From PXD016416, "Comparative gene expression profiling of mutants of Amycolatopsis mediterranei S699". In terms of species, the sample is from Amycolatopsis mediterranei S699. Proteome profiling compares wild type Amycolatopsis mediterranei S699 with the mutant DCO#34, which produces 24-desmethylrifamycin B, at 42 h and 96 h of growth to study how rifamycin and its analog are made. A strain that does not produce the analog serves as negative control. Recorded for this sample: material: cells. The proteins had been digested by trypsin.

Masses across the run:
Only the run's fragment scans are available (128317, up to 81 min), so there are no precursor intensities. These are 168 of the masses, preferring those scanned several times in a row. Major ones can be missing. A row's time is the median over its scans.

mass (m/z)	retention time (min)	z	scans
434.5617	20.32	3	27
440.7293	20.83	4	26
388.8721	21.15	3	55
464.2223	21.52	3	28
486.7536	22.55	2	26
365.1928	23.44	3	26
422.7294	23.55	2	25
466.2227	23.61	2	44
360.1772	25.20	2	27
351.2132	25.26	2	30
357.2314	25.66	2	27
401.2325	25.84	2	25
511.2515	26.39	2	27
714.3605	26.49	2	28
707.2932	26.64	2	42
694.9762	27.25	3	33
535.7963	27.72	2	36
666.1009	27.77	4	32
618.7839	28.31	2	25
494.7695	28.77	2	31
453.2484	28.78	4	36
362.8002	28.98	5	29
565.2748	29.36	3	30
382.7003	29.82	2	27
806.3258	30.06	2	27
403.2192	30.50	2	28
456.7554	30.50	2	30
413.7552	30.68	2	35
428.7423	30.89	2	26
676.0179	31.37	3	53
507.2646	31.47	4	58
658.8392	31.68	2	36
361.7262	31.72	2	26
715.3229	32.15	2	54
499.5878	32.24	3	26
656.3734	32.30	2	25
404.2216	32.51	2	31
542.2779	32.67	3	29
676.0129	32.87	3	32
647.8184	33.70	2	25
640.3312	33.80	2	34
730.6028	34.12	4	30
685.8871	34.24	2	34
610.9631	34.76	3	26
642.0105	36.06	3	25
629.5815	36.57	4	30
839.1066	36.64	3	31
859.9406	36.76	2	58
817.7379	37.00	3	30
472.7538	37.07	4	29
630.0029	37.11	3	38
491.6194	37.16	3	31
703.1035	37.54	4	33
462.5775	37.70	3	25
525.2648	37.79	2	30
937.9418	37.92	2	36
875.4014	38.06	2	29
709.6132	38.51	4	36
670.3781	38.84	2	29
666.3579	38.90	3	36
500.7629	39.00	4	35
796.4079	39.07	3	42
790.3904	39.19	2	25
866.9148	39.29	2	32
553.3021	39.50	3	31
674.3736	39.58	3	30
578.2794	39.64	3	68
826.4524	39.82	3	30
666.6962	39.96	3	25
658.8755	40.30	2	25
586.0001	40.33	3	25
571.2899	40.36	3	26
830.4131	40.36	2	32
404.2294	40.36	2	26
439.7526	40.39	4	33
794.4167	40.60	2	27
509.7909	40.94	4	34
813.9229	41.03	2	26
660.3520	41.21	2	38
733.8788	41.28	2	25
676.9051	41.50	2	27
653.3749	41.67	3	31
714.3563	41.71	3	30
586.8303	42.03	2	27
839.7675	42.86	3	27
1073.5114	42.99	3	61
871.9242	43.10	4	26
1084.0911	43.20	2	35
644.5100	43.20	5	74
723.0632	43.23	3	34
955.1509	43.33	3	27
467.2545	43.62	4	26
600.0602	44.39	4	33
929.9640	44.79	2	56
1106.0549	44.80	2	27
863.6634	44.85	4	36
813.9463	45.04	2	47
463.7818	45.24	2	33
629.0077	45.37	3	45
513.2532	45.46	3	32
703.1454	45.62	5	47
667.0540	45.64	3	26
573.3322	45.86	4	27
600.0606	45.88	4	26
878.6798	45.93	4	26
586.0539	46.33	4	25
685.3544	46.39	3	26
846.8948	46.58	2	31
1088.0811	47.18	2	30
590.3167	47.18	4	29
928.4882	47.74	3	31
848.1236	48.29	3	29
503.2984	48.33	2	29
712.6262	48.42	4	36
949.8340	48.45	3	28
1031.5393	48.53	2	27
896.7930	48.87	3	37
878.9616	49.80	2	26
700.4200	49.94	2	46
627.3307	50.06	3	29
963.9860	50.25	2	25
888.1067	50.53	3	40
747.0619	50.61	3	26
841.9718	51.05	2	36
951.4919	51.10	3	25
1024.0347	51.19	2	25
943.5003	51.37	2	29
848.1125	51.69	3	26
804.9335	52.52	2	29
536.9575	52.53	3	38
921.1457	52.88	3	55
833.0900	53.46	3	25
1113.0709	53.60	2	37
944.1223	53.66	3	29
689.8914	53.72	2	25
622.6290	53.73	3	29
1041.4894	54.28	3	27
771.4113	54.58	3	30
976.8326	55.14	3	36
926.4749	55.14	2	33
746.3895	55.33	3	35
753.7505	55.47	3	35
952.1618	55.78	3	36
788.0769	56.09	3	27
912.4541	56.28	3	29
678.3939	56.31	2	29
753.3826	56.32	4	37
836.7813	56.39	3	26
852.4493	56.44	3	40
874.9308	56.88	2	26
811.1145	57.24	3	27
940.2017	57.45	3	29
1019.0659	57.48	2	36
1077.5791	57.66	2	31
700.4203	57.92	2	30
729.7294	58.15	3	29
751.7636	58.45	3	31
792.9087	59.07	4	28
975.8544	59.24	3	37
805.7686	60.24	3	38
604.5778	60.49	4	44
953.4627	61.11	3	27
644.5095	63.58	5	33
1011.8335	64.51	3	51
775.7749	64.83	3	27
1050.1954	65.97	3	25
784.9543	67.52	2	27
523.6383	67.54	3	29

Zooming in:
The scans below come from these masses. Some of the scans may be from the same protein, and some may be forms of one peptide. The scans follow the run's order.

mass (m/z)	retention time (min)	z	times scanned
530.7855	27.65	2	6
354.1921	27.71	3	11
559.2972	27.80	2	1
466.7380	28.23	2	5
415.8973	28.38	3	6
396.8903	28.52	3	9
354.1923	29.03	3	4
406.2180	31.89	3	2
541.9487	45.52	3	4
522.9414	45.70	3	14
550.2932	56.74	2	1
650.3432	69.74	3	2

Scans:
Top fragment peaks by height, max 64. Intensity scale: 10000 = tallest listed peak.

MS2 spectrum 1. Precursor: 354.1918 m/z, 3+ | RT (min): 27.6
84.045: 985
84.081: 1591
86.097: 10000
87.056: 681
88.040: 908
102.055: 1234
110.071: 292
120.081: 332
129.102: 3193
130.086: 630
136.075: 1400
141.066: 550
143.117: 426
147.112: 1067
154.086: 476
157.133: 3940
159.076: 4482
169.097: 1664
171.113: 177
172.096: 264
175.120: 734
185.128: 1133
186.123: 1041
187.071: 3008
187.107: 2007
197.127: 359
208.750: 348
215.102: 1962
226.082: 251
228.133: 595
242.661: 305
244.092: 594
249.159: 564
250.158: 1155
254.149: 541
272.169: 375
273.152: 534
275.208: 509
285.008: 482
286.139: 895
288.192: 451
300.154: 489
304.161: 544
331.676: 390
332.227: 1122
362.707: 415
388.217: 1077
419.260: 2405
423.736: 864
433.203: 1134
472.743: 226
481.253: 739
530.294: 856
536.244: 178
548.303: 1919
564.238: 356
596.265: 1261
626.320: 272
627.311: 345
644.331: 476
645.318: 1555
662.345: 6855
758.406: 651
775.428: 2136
Peptide: VDALNESGKK [0.99]
Source protein: Small ribosomal subunit protein uS19 (rpsS, A0A9R0NRB4)
What each peak is: 147.112 y1, 275.208 y2, 332.227 y3, 419.260 y4, 548.303 y5, 662.345 y6, 331.676 y6++, 775.428 y7, 388.217 y7++, 423.736 y8++, 481.253 y9++, 215.102 b2, 286.139 b3, 129.102 y1-H2O, 130.086 y1-NH3, 530.294 y5-H2O, 644.331 y6-H2O, 645.318 y6-NH3, 758.406 y7-NH3, 187.107 a2, 157.133 int. AL-CO, 159.076 int. DA-CO, 185.128 int. AL, 186.123 int. GK, 187.071 int. DA, 226.082 int. NE-H2O, 228.133 int. LN, 244.092 int. NE, 273.152 int. SGK, 300.154 int. DAL, 84.045 immonium E-H2O, 84.081 immonium K-NH3, 86.097 immonium L/I, 87.056 immonium N, 88.040 immonium D, 102.055 immonium E

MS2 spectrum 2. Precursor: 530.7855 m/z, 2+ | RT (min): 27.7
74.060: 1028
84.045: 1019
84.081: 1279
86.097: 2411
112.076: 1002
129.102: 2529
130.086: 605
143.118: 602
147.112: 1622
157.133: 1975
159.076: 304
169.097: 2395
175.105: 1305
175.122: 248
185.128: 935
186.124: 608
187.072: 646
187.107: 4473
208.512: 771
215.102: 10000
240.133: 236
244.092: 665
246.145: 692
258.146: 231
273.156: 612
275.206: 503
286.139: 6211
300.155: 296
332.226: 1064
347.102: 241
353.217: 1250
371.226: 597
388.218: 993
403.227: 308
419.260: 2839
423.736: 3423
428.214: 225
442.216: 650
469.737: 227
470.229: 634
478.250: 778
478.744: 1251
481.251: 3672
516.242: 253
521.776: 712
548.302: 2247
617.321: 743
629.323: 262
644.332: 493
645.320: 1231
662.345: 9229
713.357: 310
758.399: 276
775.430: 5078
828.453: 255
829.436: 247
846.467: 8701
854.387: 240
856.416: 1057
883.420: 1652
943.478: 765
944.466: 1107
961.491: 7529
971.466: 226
Same neutral mass as scan 1, at another charge and at about the same time. The peaks in common include scan 1's y3, y4, y5, y6, y7, y7++, y8++ and y9++.
Peptide: VDALNESGKK [0.99]
Source protein: Small ribosomal subunit protein uS19 (rpsS, A0A9R0NRB4)
What each peak is: 147.112 y1, 275.206 y2, 332.226 y3, 419.260 y4, 548.302 y5, 662.345 y6, 775.430 y7, 388.218 y7++, 846.467 y8, 423.736 y8++, 961.491 y9, 481.251 y9++, 215.102 b2, 286.139 b3, 129.102 y1-H2O, 130.086 y1-NH3, 644.332 y6-H2O, 645.320 y6-NH3, 758.399 y7-NH3, 828.453 y8-H2O, 829.436 y8-NH3, 943.478 y9-H2O, 944.466 y9-NH3, 187.107 a2, 258.146 a3, 521.776 precursor-H2O++, 157.133 int. AL-CO, 159.076 int. DA-CO, 185.128 int. AL, 186.124 int. GK, 187.072 int. DA, 244.092 int. NE, 273.156 int. SGK, 300.155 int. DAL, 428.214 int. ALNE, 84.045 immonium E-H2O, 84.081 immonium K-NH3, 86.097 immonium L/I

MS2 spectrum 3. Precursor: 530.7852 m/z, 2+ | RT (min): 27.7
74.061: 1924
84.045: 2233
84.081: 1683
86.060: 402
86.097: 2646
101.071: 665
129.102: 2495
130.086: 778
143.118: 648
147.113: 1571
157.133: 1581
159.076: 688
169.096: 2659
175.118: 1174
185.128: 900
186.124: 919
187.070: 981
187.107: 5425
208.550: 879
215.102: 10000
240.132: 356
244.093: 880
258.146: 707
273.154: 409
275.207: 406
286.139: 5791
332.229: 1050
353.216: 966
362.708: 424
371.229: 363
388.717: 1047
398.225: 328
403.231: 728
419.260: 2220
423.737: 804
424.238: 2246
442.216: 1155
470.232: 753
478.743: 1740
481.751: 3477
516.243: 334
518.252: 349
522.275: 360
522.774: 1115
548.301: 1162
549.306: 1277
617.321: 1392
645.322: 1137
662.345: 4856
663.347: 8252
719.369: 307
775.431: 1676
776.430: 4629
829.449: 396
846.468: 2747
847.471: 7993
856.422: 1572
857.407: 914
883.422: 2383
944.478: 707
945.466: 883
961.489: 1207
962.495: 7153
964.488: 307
Same precursor as scan 2 and at about the same time. Shared peaks include scan 2's y3, y4, y5, y6, y7, y8, y8++ and y9.
Peptide: VDALNESGKK [0.99]
Source protein: Small ribosomal subunit protein uS19 (rpsS, A0A9R0NRB4)
What each peak is: 147.113 y1, 275.207 y2, 332.229 y3, 419.260 y4, 548.301 y5, 662.345 y6, 775.431 y7, 846.468 y8, 423.737 y8++, 961.489 y9, 215.102 b2, 286.139 b3, 129.102 y1-H2O, 130.086 y1-NH3, 645.322 y6-NH3, 187.107 a2, 258.146 a3, 522.275 precursor-NH3++, 273.154 int. SGK, 84.045 immonium E-H2O, 84.081 immonium K-NH3, 86.097 immonium L/I

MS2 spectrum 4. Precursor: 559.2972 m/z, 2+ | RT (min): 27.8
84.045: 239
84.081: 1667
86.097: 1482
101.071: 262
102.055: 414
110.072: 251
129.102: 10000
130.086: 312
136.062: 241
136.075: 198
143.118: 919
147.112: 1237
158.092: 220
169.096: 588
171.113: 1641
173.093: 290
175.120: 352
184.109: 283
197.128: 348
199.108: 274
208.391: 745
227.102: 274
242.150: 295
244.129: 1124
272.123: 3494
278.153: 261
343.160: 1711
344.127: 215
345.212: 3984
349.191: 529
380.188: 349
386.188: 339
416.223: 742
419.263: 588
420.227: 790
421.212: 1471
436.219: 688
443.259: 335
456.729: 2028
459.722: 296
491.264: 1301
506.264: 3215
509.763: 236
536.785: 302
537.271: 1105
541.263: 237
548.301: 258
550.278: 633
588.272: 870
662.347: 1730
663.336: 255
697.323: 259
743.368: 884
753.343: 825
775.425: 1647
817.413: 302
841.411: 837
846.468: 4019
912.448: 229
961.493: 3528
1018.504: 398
Relative to scan 2, the neutral mass is about 57.02 Da heavier. Recurring here: that scan's y1, y4, y5, y6, y7, y8 and y9. Shifted by that mass: scan 2's b2 to 272.123, b3 to 343.160.
Peptide: (cam)-VDALNESGKK [0.50] or VD(cam)ALNESGKK [0.40]
The site of the modification is ambiguous.
Source protein: Small ribosomal subunit protein uS19 (rpsS, A0A9R0NRB4)
What each peak is (top candidate): 147.112 y1, 419.263 y4, 548.301 y5, 662.347 y6, 775.425 y7, 846.468 y8, 961.493 y9, 272.123 b2, 343.160 b3, 130.086 y1-NH3, 129.102 a1, 244.129 a2, 84.045 immonium E-H2O, 84.081 immonium K-NH3, 86.097 immonium L/I, 102.055 immonium E

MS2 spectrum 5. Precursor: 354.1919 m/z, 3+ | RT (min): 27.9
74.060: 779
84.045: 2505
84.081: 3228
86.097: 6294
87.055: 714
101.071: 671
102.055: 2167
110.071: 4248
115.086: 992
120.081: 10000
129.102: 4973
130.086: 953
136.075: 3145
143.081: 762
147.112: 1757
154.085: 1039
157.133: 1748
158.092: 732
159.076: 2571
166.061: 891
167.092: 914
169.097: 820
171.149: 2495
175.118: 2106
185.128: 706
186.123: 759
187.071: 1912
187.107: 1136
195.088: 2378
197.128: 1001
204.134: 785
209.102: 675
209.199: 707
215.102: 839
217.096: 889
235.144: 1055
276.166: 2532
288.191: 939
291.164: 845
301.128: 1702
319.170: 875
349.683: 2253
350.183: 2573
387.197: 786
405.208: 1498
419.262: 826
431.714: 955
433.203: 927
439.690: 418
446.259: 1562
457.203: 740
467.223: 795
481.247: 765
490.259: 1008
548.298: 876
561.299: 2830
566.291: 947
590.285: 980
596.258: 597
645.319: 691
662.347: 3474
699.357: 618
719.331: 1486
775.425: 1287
The same precursor as scan 1 and at about the same time. Recurring here: that scan's b2, y1, y4, y5, y6, y7 and y9++.
Peptide: VDALNESGKK [0.98]
Source protein: Small ribosomal subunit protein uS19 (rpsS, A0A9R0NRB4)
What each peak is: 147.112 y1, 74.060 y1++, 419.262 y4, 548.298 y5, 662.347 y6, 775.425 y7, 481.247 y9++, 215.102 b2, 129.102 y1-H2O, 130.086 y1-NH3, 645.319 y6-NH3, 187.107 a2, 84.045 immonium E-H2O, 84.081 immonium K-NH3, 86.097 immonium L/I, 87.055 immonium N, 102.055 immonium E

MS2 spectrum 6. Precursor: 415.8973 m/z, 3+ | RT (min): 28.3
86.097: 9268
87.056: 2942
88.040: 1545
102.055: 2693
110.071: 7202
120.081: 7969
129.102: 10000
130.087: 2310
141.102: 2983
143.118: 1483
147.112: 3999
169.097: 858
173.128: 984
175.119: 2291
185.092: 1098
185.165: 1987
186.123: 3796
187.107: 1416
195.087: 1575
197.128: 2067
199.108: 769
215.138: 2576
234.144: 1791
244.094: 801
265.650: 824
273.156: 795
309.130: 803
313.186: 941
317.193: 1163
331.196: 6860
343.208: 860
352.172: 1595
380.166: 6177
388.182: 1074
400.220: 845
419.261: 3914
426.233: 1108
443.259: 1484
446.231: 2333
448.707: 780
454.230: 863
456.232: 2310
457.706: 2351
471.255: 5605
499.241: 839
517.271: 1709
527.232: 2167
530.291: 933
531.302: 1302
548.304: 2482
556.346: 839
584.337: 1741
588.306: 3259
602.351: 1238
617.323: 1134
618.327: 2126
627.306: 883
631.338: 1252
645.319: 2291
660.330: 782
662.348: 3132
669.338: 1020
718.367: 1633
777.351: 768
Against scan 2, the neutral mass is about 185.11 Da heavier. Shared peaks include that scan's y1, y4, y5 and y6. Moved by the same mass: that scan's b2 to 400.220 (b3 here), b3 to 471.255 (b4 here).
Peptide: (cam)-KVDALNESGKK [0.75] or K(cam)VDALNESGKK [0.15]
The site of the modification is ambiguous.
Source protein: Small ribosomal subunit protein uS19 (rpsS, A0A9R0NRB4)
What each peak is (top candidate): 147.112 y1, 419.261 y4, 548.304 y5, 662.348 y6, 186.123 b1, 400.220 b3, 471.255 b4, 584.337 b5, 129.102 y1-H2O, 130.087 y1-NH3, 530.291 y5-H2O, 265.650 y5-H2O++, 645.319 y6-NH3, 454.230 b4-NH3, 443.259 a4, 556.346 a5, 273.156 int. SGK, 86.097 immonium L/I, 87.056 immonium N, 88.040 immonium D, 102.055 immonium E

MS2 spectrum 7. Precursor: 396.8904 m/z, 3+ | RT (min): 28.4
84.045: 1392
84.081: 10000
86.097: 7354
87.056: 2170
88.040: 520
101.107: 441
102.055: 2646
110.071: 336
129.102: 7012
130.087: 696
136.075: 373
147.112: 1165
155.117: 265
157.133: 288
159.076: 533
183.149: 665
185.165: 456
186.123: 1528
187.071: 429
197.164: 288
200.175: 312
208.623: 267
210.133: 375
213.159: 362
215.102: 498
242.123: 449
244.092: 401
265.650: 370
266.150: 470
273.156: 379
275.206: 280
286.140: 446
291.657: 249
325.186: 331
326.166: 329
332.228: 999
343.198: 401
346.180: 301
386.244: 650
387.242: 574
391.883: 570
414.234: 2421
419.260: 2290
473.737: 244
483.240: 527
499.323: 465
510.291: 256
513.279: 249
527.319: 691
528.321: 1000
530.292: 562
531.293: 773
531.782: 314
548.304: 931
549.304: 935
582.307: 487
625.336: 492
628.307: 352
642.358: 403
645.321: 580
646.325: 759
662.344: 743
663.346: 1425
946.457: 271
Compared with scan 2, this peptide measures about 128.09 Da heavier. Recurring here: scan 2's y1, y2, y3, y4, y5 and y6. Moved by the same mass: scan 2's b2 to 343.198 (b3 here), b3 to 414.234 (b4 here).
Peptide: KVDALNESGKK [0.99]
Source protein: Small ribosomal subunit protein uS19 (rpsS, A0A9R0NRB4)
What each peak is: 147.112 y1, 275.206 y2, 332.228 y3, 419.260 y4, 210.133 y4++, 548.304 y5, 662.344 y6, 343.198 b3, 414.234 b4, 527.319 b5, 129.102 y1-H2O, 130.087 y1-NH3, 530.292 y5-H2O, 265.650 y5-H2O++, 645.321 y6-NH3, 325.186 b3-H2O, 326.166 b3-NH3, 510.291 b5-NH3, 101.107 a1, 200.175 a2, 499.323 a5, 273.156 int. SGK, 286.140 int. VDA, 84.045 immonium E-H2O, 84.081 immonium K-NH3, 86.097 immonium L/I, 87.056 immonium N, 88.040 immonium D, 102.055 immonium E

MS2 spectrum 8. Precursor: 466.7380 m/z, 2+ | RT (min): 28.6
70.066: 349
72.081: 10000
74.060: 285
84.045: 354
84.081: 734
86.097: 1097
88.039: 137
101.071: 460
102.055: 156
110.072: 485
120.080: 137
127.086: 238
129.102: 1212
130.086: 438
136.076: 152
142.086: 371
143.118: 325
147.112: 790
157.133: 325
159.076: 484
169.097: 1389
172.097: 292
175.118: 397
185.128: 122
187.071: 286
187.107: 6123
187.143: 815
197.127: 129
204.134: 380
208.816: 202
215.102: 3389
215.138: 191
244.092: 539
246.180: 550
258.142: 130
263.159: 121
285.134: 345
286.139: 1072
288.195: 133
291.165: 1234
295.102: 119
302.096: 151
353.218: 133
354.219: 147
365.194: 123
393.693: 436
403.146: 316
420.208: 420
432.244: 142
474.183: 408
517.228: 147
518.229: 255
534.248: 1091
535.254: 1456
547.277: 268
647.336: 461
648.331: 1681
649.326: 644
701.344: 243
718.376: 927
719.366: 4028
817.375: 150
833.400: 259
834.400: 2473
Relative to scan 1, this peptide measures about 128.09 Da lighter. Shared peaks include scan 1's b2, b3 and y1. Moved by the same mass: scan 1's y3 to 204.134 (y2 here), y4 to 291.165 (y3 here), y5 to 420.208 (y4 here), y6 to 534.248 (y5 here), y7 to 647.336 (y6 here).
Peptide: VDALNESGK [0.99]
Source protein: Small ribosomal subunit protein uS19 (rpsS, A0A9R0NRB4)
What each peak is: 147.112 y1, 204.134 y2, 291.165 y3, 420.208 y4, 534.248 y5, 647.336 y6, 718.376 y7, 833.400 y8, 215.102 b2, 286.139 b3, 129.102 y1-H2O, 130.086 y1-NH3, 517.228 y5-NH3, 701.344 y7-NH3, 187.107 a2, 258.142 a3, 157.133 int. AL-CO, 159.076 int. DA-CO, 185.128 int. AL, 187.071 int. DA, 244.092 int. NE, 72.081 immonium V, 84.045 immonium E-H2O, 84.081 immonium K-NH3, 86.097 immonium L/I, 88.039 immonium D, 102.055 immonium E

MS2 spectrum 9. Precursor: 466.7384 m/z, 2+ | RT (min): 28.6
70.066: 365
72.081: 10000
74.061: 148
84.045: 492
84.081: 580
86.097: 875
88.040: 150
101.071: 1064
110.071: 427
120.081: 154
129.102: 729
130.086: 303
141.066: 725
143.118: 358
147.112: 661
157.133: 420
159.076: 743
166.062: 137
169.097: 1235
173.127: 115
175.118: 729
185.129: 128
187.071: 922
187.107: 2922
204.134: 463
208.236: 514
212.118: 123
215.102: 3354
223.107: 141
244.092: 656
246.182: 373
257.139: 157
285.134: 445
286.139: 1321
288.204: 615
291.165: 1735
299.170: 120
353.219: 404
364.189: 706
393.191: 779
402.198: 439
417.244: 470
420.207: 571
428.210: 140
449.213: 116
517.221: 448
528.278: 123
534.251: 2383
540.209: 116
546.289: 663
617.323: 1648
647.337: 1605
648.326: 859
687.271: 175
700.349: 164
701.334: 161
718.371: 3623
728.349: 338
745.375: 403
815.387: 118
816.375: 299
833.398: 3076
The same precursor as scan 8 and at about the same time. The peaks in common include scan 8's y1, y2, y3, y4, y5, y6, y7 and y8.
Peptide: VDALNESGK [0.99]
Source protein: Small ribosomal subunit protein uS19 (rpsS, A0A9R0NRB4)
What each peak is: 147.112 y1, 204.134 y2, 291.165 y3, 420.207 y4, 534.251 y5, 647.337 y6, 718.371 y7, 833.398 y8, 215.102 b2, 286.139 b3, 129.102 y1-H2O, 130.086 y1-NH3, 402.198 y4-H2O, 517.221 y5-NH3, 815.387 y8-H2O, 816.375 y8-NH3, 187.107 a2, 157.133 int. AL-CO, 159.076 int. DA-CO, 185.129 int. AL, 187.071 int. DA, 244.092 int. NE, 299.170 int. ALN, 428.210 int. ALNE, 72.081 immonium V, 84.045 immonium E-H2O, 84.081 immonium K-NH3, 86.097 immonium L/I, 88.040 immonium D

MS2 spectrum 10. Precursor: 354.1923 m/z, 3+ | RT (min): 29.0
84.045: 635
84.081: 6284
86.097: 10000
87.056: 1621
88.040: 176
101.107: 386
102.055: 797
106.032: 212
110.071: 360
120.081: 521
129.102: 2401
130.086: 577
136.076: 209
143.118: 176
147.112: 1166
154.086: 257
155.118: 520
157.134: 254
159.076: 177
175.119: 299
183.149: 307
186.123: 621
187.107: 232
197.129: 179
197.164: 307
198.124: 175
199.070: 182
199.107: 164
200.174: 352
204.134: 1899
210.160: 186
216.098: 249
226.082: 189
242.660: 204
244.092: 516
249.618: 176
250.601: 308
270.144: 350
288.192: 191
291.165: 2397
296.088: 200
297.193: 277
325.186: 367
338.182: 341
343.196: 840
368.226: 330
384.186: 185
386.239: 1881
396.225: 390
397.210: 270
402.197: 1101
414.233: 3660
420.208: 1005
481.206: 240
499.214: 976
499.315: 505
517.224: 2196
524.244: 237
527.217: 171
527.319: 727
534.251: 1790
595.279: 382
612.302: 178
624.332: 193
Relative to scan 9, the neutral mass is about 128.09 Da heavier. Shared peaks include scan 9's y1, y2, y3, y4 and y5. Moved by the same mass: that scan's b2 to 343.196 (b3 here), b3 to 414.233 (b4 here).
Peptide: KVDALNESGK [0.99]
Source protein: Small ribosomal subunit protein uS19 (rpsS, A0A9R0NRB4)
What each peak is: 147.112 y1, 204.134 y2, 291.165 y3, 420.208 y4, 534.251 y5, 343.196 b3, 414.233 b4, 527.319 b5, 129.102 y1-H2O, 130.086 y1-NH3, 186.123 y2-H2O, 187.107 y2-NH3, 402.197 y4-H2O, 517.224 y5-NH3, 210.160 b2-H2O, 325.186 b3-H2O, 396.225 b4-H2O, 397.210 b4-NH3, 199.107 b4-NH3++, 624.332 b6-NH3, 101.107 a1, 200.174 a2, 386.239 a4, 216.098 int. NE-CO, 226.082 int. NE-H2O, 244.092 int. NE, 84.045 immonium E-H2O, 84.081 immonium K-NH3, 86.097 immonium L/I, 87.056 immonium N, 88.040 immonium D, 102.055 immonium E

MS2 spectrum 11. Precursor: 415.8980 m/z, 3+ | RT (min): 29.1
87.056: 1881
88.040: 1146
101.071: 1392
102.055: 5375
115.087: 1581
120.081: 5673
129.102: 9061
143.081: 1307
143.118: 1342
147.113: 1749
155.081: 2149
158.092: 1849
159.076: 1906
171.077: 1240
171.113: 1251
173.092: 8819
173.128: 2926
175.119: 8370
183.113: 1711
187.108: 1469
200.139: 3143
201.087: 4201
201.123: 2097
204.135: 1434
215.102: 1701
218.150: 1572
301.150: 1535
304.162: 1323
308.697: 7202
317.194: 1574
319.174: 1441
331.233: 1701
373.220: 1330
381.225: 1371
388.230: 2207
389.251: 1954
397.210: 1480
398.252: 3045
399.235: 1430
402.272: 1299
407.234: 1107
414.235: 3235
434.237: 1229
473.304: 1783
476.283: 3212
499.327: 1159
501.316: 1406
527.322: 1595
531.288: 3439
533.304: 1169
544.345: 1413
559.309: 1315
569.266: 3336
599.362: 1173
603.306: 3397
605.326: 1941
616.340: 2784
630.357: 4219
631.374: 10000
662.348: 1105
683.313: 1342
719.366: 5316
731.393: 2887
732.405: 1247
Peptide: KVDALNESGKK(cam) [0.35]
Source protein: Small ribosomal subunit protein uS19 (rpsS, A0A9R0NRB4), if the peptide is right
What each peak is: 204.135 y1, 389.251 y3, 476.283 y4, 605.326 y5, 719.366 y6, 414.235 b4, 527.322 b5, 187.108 y1-NH3, 397.210 b4-NH3, 499.327 a5, 87.056 immonium N, 88.040 immonium D, 102.055 immonium E

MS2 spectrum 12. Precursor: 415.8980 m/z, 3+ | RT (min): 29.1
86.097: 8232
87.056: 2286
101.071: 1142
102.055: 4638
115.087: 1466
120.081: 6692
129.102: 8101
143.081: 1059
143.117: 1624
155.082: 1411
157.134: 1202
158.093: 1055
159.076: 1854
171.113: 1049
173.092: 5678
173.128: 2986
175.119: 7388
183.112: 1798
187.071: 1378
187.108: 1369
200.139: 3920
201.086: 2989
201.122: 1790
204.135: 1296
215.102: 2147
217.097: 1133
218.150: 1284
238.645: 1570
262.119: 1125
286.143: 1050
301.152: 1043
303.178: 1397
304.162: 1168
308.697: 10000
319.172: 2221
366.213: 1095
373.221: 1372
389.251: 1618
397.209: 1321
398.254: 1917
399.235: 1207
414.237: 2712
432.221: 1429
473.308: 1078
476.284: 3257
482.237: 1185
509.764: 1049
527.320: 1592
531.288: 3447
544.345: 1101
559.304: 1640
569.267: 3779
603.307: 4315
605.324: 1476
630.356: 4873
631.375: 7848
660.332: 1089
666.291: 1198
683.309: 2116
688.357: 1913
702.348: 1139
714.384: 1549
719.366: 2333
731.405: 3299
Against scan 7, the neutral mass is about 57.02 Da heavier. The peaks in common include that scan's b4 and b5. Shifted by that mass, divided by the ion's charge: that scan's y1 to 204.135, y3 to 389.251, y4 to 476.284, y4++ to 238.645, y5 to 605.324.
Peptide: KVDALNESGKK(cam) [0.75]
Source protein: Small ribosomal subunit protein uS19 (rpsS, A0A9R0NRB4), if the peptide is right
What each peak is: 204.135 y1, 389.251 y3, 476.284 y4, 238.645 y4++, 605.324 y5, 719.366 y6, 509.764 y9++, 559.304 y10++, 414.237 b4, 527.320 b5, 187.108 y1-NH3, 702.348 y6-NH3, 397.209 b4-NH3, 86.097 immonium L/I, 87.056 immonium N, 102.055 immonium E

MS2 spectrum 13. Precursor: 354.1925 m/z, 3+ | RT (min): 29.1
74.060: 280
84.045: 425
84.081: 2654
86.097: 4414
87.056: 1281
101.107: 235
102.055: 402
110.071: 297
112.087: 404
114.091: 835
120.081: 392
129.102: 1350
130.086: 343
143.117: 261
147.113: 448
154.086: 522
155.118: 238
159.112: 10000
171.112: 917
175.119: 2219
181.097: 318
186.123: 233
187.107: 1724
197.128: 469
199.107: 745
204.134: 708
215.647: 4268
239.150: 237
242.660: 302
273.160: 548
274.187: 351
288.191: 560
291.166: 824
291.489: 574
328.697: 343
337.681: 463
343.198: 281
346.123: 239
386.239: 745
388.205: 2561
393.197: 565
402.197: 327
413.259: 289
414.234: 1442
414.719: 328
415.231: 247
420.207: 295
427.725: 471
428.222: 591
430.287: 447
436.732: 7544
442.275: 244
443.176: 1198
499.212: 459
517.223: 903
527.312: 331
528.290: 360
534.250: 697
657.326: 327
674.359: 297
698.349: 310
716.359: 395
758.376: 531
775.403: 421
The same precursor as scan 10 and at about the same time. Recurring here: that scan's b3, b4, b5, y1, y2, y3, y4 and y5.
Peptide: KVDALNESGK [0.99]
Source protein: Small ribosomal subunit protein uS19 (rpsS, A0A9R0NRB4)
What each peak is: 147.113 y1, 74.060 y1++, 204.134 y2, 291.166 y3, 420.207 y4, 534.250 y5, 343.198 b3, 414.234 b4, 527.312 b5, 129.102 y1-H2O, 130.086 y1-NH3, 186.123 y2-H2O, 187.107 y2-NH3, 402.197 y4-H2O, 517.223 y5-NH3, 199.107 b4-NH3++, 101.107 a1, 386.239 a4, 84.045 immonium E-H2O, 84.081 immonium K-NH3, 86.097 immonium L/I, 87.056 immonium N, 102.055 immonium E

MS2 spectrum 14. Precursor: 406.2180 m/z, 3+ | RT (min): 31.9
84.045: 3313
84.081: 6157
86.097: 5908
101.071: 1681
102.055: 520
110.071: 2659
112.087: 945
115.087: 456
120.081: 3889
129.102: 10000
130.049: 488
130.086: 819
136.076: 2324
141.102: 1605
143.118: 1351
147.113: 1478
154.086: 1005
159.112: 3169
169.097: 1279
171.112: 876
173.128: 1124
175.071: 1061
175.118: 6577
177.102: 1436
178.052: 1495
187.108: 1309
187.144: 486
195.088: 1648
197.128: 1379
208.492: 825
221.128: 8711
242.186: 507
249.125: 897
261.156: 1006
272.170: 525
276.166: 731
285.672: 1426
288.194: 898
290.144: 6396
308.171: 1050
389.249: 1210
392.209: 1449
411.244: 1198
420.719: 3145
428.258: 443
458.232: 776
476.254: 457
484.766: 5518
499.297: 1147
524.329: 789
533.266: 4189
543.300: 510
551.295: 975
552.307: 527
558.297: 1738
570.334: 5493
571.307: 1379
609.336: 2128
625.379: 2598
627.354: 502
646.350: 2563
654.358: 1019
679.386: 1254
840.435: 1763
Peptide: TFKGHIKDDR [0.99]
Source protein: Small ribosomal subunit protein uS19 (rpsS, A0A9R0NRB4)
What each peak is: 175.118 y1, 290.144 y2, 533.266 y4, 646.350 y5, 392.209 y6++, 840.435 y7, 420.719 y7++, 484.766 y8++, 558.297 y9++, 249.125 b2, 476.254 y8-NH3++, 221.128 a2, 195.088 int. GH, 242.186 int. IK, 308.171 int. GHI, 84.081 immonium K-NH3, 86.097 immonium L/I, 110.071 immonium H, 112.087 immonium R-NH3, 120.081 immonium F

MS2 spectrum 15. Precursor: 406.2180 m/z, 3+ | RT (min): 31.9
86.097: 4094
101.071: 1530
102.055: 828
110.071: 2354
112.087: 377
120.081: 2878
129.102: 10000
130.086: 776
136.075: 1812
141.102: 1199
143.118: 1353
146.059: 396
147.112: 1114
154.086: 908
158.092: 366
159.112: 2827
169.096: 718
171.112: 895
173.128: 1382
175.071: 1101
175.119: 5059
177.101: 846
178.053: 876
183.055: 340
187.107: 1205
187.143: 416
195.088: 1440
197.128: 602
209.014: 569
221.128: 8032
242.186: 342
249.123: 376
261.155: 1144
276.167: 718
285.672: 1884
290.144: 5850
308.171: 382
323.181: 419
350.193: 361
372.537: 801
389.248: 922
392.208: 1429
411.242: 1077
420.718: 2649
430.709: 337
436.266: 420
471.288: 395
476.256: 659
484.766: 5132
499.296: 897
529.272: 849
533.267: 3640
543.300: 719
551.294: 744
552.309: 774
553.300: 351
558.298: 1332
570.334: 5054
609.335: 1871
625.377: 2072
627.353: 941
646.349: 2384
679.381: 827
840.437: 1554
Same precursor as scan 14 and at about the same time. Recurring here: that scan's y2, y4, y5, y6++, y7, y7++, y8++ and y9++.
Peptide: TFKGHIKDDR [0.99]
Source protein: Small ribosomal subunit protein uS19 (rpsS, A0A9R0NRB4)
What each peak is: 175.119 y1, 290.144 y2, 533.267 y4, 646.349 y5, 392.208 y6++, 840.437 y7, 420.718 y7++, 484.766 y8++, 558.298 y9++, 372.537 y9+++, 249.123 b2, 158.092 y1-NH3, 476.256 y8-NH3++, 221.128 a2, 195.088 int. GH, 242.186 int. IK, 308.171 int. GHI, 323.181 int. KGH, 436.266 int. KGHI, 86.097 immonium L/I, 110.071 immonium H, 112.087 immonium R-NH3, 120.081 immonium F

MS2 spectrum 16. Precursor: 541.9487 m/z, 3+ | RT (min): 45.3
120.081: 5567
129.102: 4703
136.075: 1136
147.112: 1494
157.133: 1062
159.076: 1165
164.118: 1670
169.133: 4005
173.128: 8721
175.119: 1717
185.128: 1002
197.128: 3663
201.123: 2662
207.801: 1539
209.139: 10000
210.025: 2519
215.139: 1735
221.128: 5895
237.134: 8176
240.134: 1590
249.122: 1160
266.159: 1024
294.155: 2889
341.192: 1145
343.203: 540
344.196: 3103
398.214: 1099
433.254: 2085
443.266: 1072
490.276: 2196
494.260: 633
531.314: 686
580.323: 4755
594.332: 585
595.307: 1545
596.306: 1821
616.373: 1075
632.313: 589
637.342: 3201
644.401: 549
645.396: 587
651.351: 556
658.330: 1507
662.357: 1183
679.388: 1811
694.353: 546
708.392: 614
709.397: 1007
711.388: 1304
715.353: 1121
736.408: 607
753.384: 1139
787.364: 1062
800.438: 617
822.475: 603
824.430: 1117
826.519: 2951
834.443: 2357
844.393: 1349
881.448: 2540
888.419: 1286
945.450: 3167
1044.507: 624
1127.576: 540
Peptide: HVPVFVTEAM(ox)VGH(cam)K [0.55] or HVPVFVTE(cam)AM(ox)VGHK [0.20]
The site of the modification is ambiguous.
Source protein: Small ribosomal subunit protein uS19 (rpsS, A0A9R0NRB4), if the peptide is right
What each peak is (top candidate): 147.112 y1, 341.192 y2, 398.214 y3, 715.353 y6, 844.393 y7, 945.450 y8, 1044.507 y9, 694.353 y12++, 237.134 b2, 433.254 b4, 580.323 b5, 679.388 b6, 129.102 y1-H2O, 881.448 y8-CH4SO, 1127.576 y10-CH4SO, 662.357 y12-CH4SO++, 209.139 a2, 344.196 int. PVF, 443.266 int. VPVF, 120.081 immonium F

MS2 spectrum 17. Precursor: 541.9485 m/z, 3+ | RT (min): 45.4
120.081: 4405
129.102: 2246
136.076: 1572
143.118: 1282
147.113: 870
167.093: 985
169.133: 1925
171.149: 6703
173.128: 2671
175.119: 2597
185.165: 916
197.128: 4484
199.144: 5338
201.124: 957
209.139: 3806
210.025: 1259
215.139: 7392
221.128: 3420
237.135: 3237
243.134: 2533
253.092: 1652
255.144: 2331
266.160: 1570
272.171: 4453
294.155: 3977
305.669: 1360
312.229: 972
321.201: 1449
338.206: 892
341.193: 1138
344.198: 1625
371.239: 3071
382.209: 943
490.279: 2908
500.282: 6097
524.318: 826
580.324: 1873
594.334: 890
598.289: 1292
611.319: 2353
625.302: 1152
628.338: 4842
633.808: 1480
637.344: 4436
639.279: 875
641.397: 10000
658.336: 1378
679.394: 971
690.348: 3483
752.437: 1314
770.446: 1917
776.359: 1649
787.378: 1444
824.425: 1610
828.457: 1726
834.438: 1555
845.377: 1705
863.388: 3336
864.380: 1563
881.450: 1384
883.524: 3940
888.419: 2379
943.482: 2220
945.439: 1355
Peptide: H(cam)VPVFVTEAM(ox)VGHK [0.25] or (cam)-HVPVFVTEAM(ox)VGHK [0.10]
The site of the modification is ambiguous.
Source protein: Small ribosomal subunit protein uS19 (rpsS, A0A9R0NRB4), if the peptide is right
What each peak is (top candidate): 147.113 y1, 341.193 y3, 658.336 y6, 787.378 y7, 888.419 y8, 294.155 b2, 490.279 b4, 637.344 b5, 129.102 y1-H2O, 594.334 y6-CH4SO, 824.425 y8-CH4SO, 167.093 a1, 266.160 a2, 120.081 immonium F

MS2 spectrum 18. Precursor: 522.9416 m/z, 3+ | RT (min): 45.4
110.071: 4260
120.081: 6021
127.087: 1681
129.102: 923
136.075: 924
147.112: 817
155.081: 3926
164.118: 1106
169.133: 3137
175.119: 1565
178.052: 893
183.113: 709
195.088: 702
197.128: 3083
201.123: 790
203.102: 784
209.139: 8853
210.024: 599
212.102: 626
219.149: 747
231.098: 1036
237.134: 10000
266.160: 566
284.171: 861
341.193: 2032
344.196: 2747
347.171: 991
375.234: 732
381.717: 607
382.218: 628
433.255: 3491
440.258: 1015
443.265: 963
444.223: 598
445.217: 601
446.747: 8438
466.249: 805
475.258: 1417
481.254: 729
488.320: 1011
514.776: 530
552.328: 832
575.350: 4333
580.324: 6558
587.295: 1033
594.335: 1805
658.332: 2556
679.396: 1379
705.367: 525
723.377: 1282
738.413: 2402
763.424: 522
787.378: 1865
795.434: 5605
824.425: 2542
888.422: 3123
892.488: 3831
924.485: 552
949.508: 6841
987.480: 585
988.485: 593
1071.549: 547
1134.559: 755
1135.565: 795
Peptide: HVPVFVTEAM(ox)VGHK [0.99]
Source protein: Small ribosomal subunit protein uS19 (rpsS, A0A9R0NRB4)
What each peak is: 147.112 y1, 284.171 y2, 341.193 y3, 440.258 y4, 587.295 y5, 658.332 y6, 787.378 y7, 888.422 y8, 1134.559 y10, 237.134 b2, 433.255 b4, 580.324 b5, 679.396 b6, 129.102 y1-H2O, 266.160 y2-H2O, 594.335 y6-CH4SO, 723.377 y7-CH4SO, 824.425 y8-CH4SO, 381.717 b7-H2O++, 209.139 a2, 552.328 a5, 169.133 int. VP-CO, 183.113 int. VT-H2O, 195.088 int. GH, 197.128 int. VP, 201.123 int. VT, 203.102 int. TE-CO, 231.098 int. TE, 344.196 int. PVF, 443.265 int. VPVF, 110.071 immonium H, 120.081 immonium F, 1135.565 y10 iso1

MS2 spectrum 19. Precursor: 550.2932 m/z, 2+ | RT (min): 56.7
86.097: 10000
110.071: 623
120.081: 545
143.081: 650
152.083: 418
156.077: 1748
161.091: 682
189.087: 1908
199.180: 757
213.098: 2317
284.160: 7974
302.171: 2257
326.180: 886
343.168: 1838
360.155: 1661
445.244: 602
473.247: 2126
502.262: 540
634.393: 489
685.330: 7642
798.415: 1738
Peptide: STIIPDFLGH [0.99]
Source protein: Small ribosomal subunit protein uS19 (rpsS, A0A9R0NRB4)
What each peak is: 156.077 y1, 213.098 y2, 326.180 y3, 473.247 y4, 685.330 y6, 343.168 y6++, 798.415 y7, 189.087 b2, 302.171 b3, 284.160 b3-H2O, 161.091 a2, 360.155 int. PDF, 86.097 immonium L/I, 110.071 immonium H, 120.081 immonium F

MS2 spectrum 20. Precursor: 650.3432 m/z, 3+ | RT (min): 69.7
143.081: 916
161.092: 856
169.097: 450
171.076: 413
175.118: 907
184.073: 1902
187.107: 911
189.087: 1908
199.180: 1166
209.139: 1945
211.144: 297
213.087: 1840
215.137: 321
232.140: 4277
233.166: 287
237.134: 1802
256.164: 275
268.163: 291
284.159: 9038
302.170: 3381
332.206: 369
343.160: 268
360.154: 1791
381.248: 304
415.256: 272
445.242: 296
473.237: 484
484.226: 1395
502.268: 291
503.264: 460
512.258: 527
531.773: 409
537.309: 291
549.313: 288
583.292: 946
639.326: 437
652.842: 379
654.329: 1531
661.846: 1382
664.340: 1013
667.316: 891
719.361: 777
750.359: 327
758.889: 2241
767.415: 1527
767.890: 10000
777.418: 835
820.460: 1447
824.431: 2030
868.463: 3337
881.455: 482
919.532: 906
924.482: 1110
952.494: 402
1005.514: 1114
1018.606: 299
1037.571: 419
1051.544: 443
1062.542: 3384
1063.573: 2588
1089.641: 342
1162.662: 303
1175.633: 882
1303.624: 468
Compared with scan 19, this peptide measures about 849.44 Da heavier. The peaks in common include that scan's b2 and b3. Shifted by that mass, divided by the ion's charge: scan 19's y1 to 1005.514 (y9 here), y2 to 1062.542 (y10 here), y3 to 1175.633 (y11 here), y6++ to 767.890 (y14++ here).
Peptide: STIIPDFLGHTIAVHDGR [0.90]
Source protein: Small ribosomal subunit protein uS19 (rpsS, A0A9R0NRB4)
What each peak is: 175.118 y1, 232.140 y2, 484.226 y4, 583.292 y5, 654.329 y6, 767.415 y7, 868.463 y8, 1005.514 y9, 503.264 y9++, 1062.542 y10, 531.773 y10++, 1175.633 y11, 661.846 y12++, 719.361 y13++, 767.890 y14++, 824.431 y15++, 189.087 b2, 302.170 b3, 415.256 b4, 652.842 y12-H2O++, 758.889 y14-H2O++, 171.076 b2-H2O, 284.159 b3-H2O, 161.092 a2, 209.139 int. VH-CO, 211.144 int. IP, 213.087 int. PD, 215.137 int. TI, 237.134 int. VH, 360.154 int. PDF, 473.237 int. IPDF, 667.316 int. PDFLGH

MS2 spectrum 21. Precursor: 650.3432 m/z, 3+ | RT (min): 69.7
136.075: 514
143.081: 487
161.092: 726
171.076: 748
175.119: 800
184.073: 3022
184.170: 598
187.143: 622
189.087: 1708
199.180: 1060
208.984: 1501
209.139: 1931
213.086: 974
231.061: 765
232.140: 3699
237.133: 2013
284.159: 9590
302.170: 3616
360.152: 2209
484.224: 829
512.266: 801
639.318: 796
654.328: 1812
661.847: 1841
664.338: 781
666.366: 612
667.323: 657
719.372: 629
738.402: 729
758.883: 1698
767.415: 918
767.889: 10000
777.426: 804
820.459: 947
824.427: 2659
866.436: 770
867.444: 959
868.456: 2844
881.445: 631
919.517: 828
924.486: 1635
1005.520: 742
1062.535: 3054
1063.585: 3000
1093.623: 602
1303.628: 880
The same precursor as scan 20 and at about the same time. Recurring here: scan 20's y7, y8, y9, y10, y12++, y13++, y14++ and y15++.
Peptide: STIIPDFLGHTIAVHDGR [0.90]
Source protein: Small ribosomal subunit protein uS19 (rpsS, A0A9R0NRB4)
What each peak is: 175.119 y1, 232.140 y2, 484.224 y4, 654.328 y6, 767.415 y7, 868.456 y8, 1005.520 y9, 1062.535 y10, 661.847 y12++, 719.372 y13++, 767.889 y14++, 824.427 y15++, 189.087 b2, 302.170 b3, 758.883 y14-H2O++, 171.076 b2-H2O, 284.159 b3-H2O, 161.092 a2, 209.139 int. VH-CO, 213.086 int. PD, 237.133 int. VH, 360.152 int. PDF

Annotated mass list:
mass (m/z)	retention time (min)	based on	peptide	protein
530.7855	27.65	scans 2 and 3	VDALNESGKK	rpsS
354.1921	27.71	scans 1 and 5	VDALNESGKK	rpsS
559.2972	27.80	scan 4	(cam)-VDALNESGKK (site uncertain)	rpsS
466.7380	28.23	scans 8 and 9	VDALNESGK	rpsS
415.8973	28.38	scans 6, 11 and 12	KVDALNESGKK(cam) (uncertain)	rpsS, if the peptide is right
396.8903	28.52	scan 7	KVDALNESGKK	rpsS
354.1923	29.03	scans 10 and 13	KVDALNESGK	rpsS
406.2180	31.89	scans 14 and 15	TFKGHIKDDR	rpsS
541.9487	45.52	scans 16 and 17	HVPVFVTEAM(ox)VGH(cam)K (uncertain)	rpsS, if the peptide is right
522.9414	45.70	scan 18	HVPVFVTEAM(ox)VGHK	rpsS
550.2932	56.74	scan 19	STIIPDFLGH	rpsS
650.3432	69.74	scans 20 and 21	STIIPDFLGHTIAVHDGR	rpsS

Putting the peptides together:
- Scans 1, 2, 3, 4, 5, 6, 7, 8, 9, 10, 13, 14, 15, 18, 19, 20 and 21: 8 peptides of Small ribosomal subunit protein uS19 (rpsS, A0A9R0NRB4). These scans cover residues 18-28, 38-55, 57-70 and 79-88 of its 93 residues. Scans 11, 12, 16 and 17 may belong here too.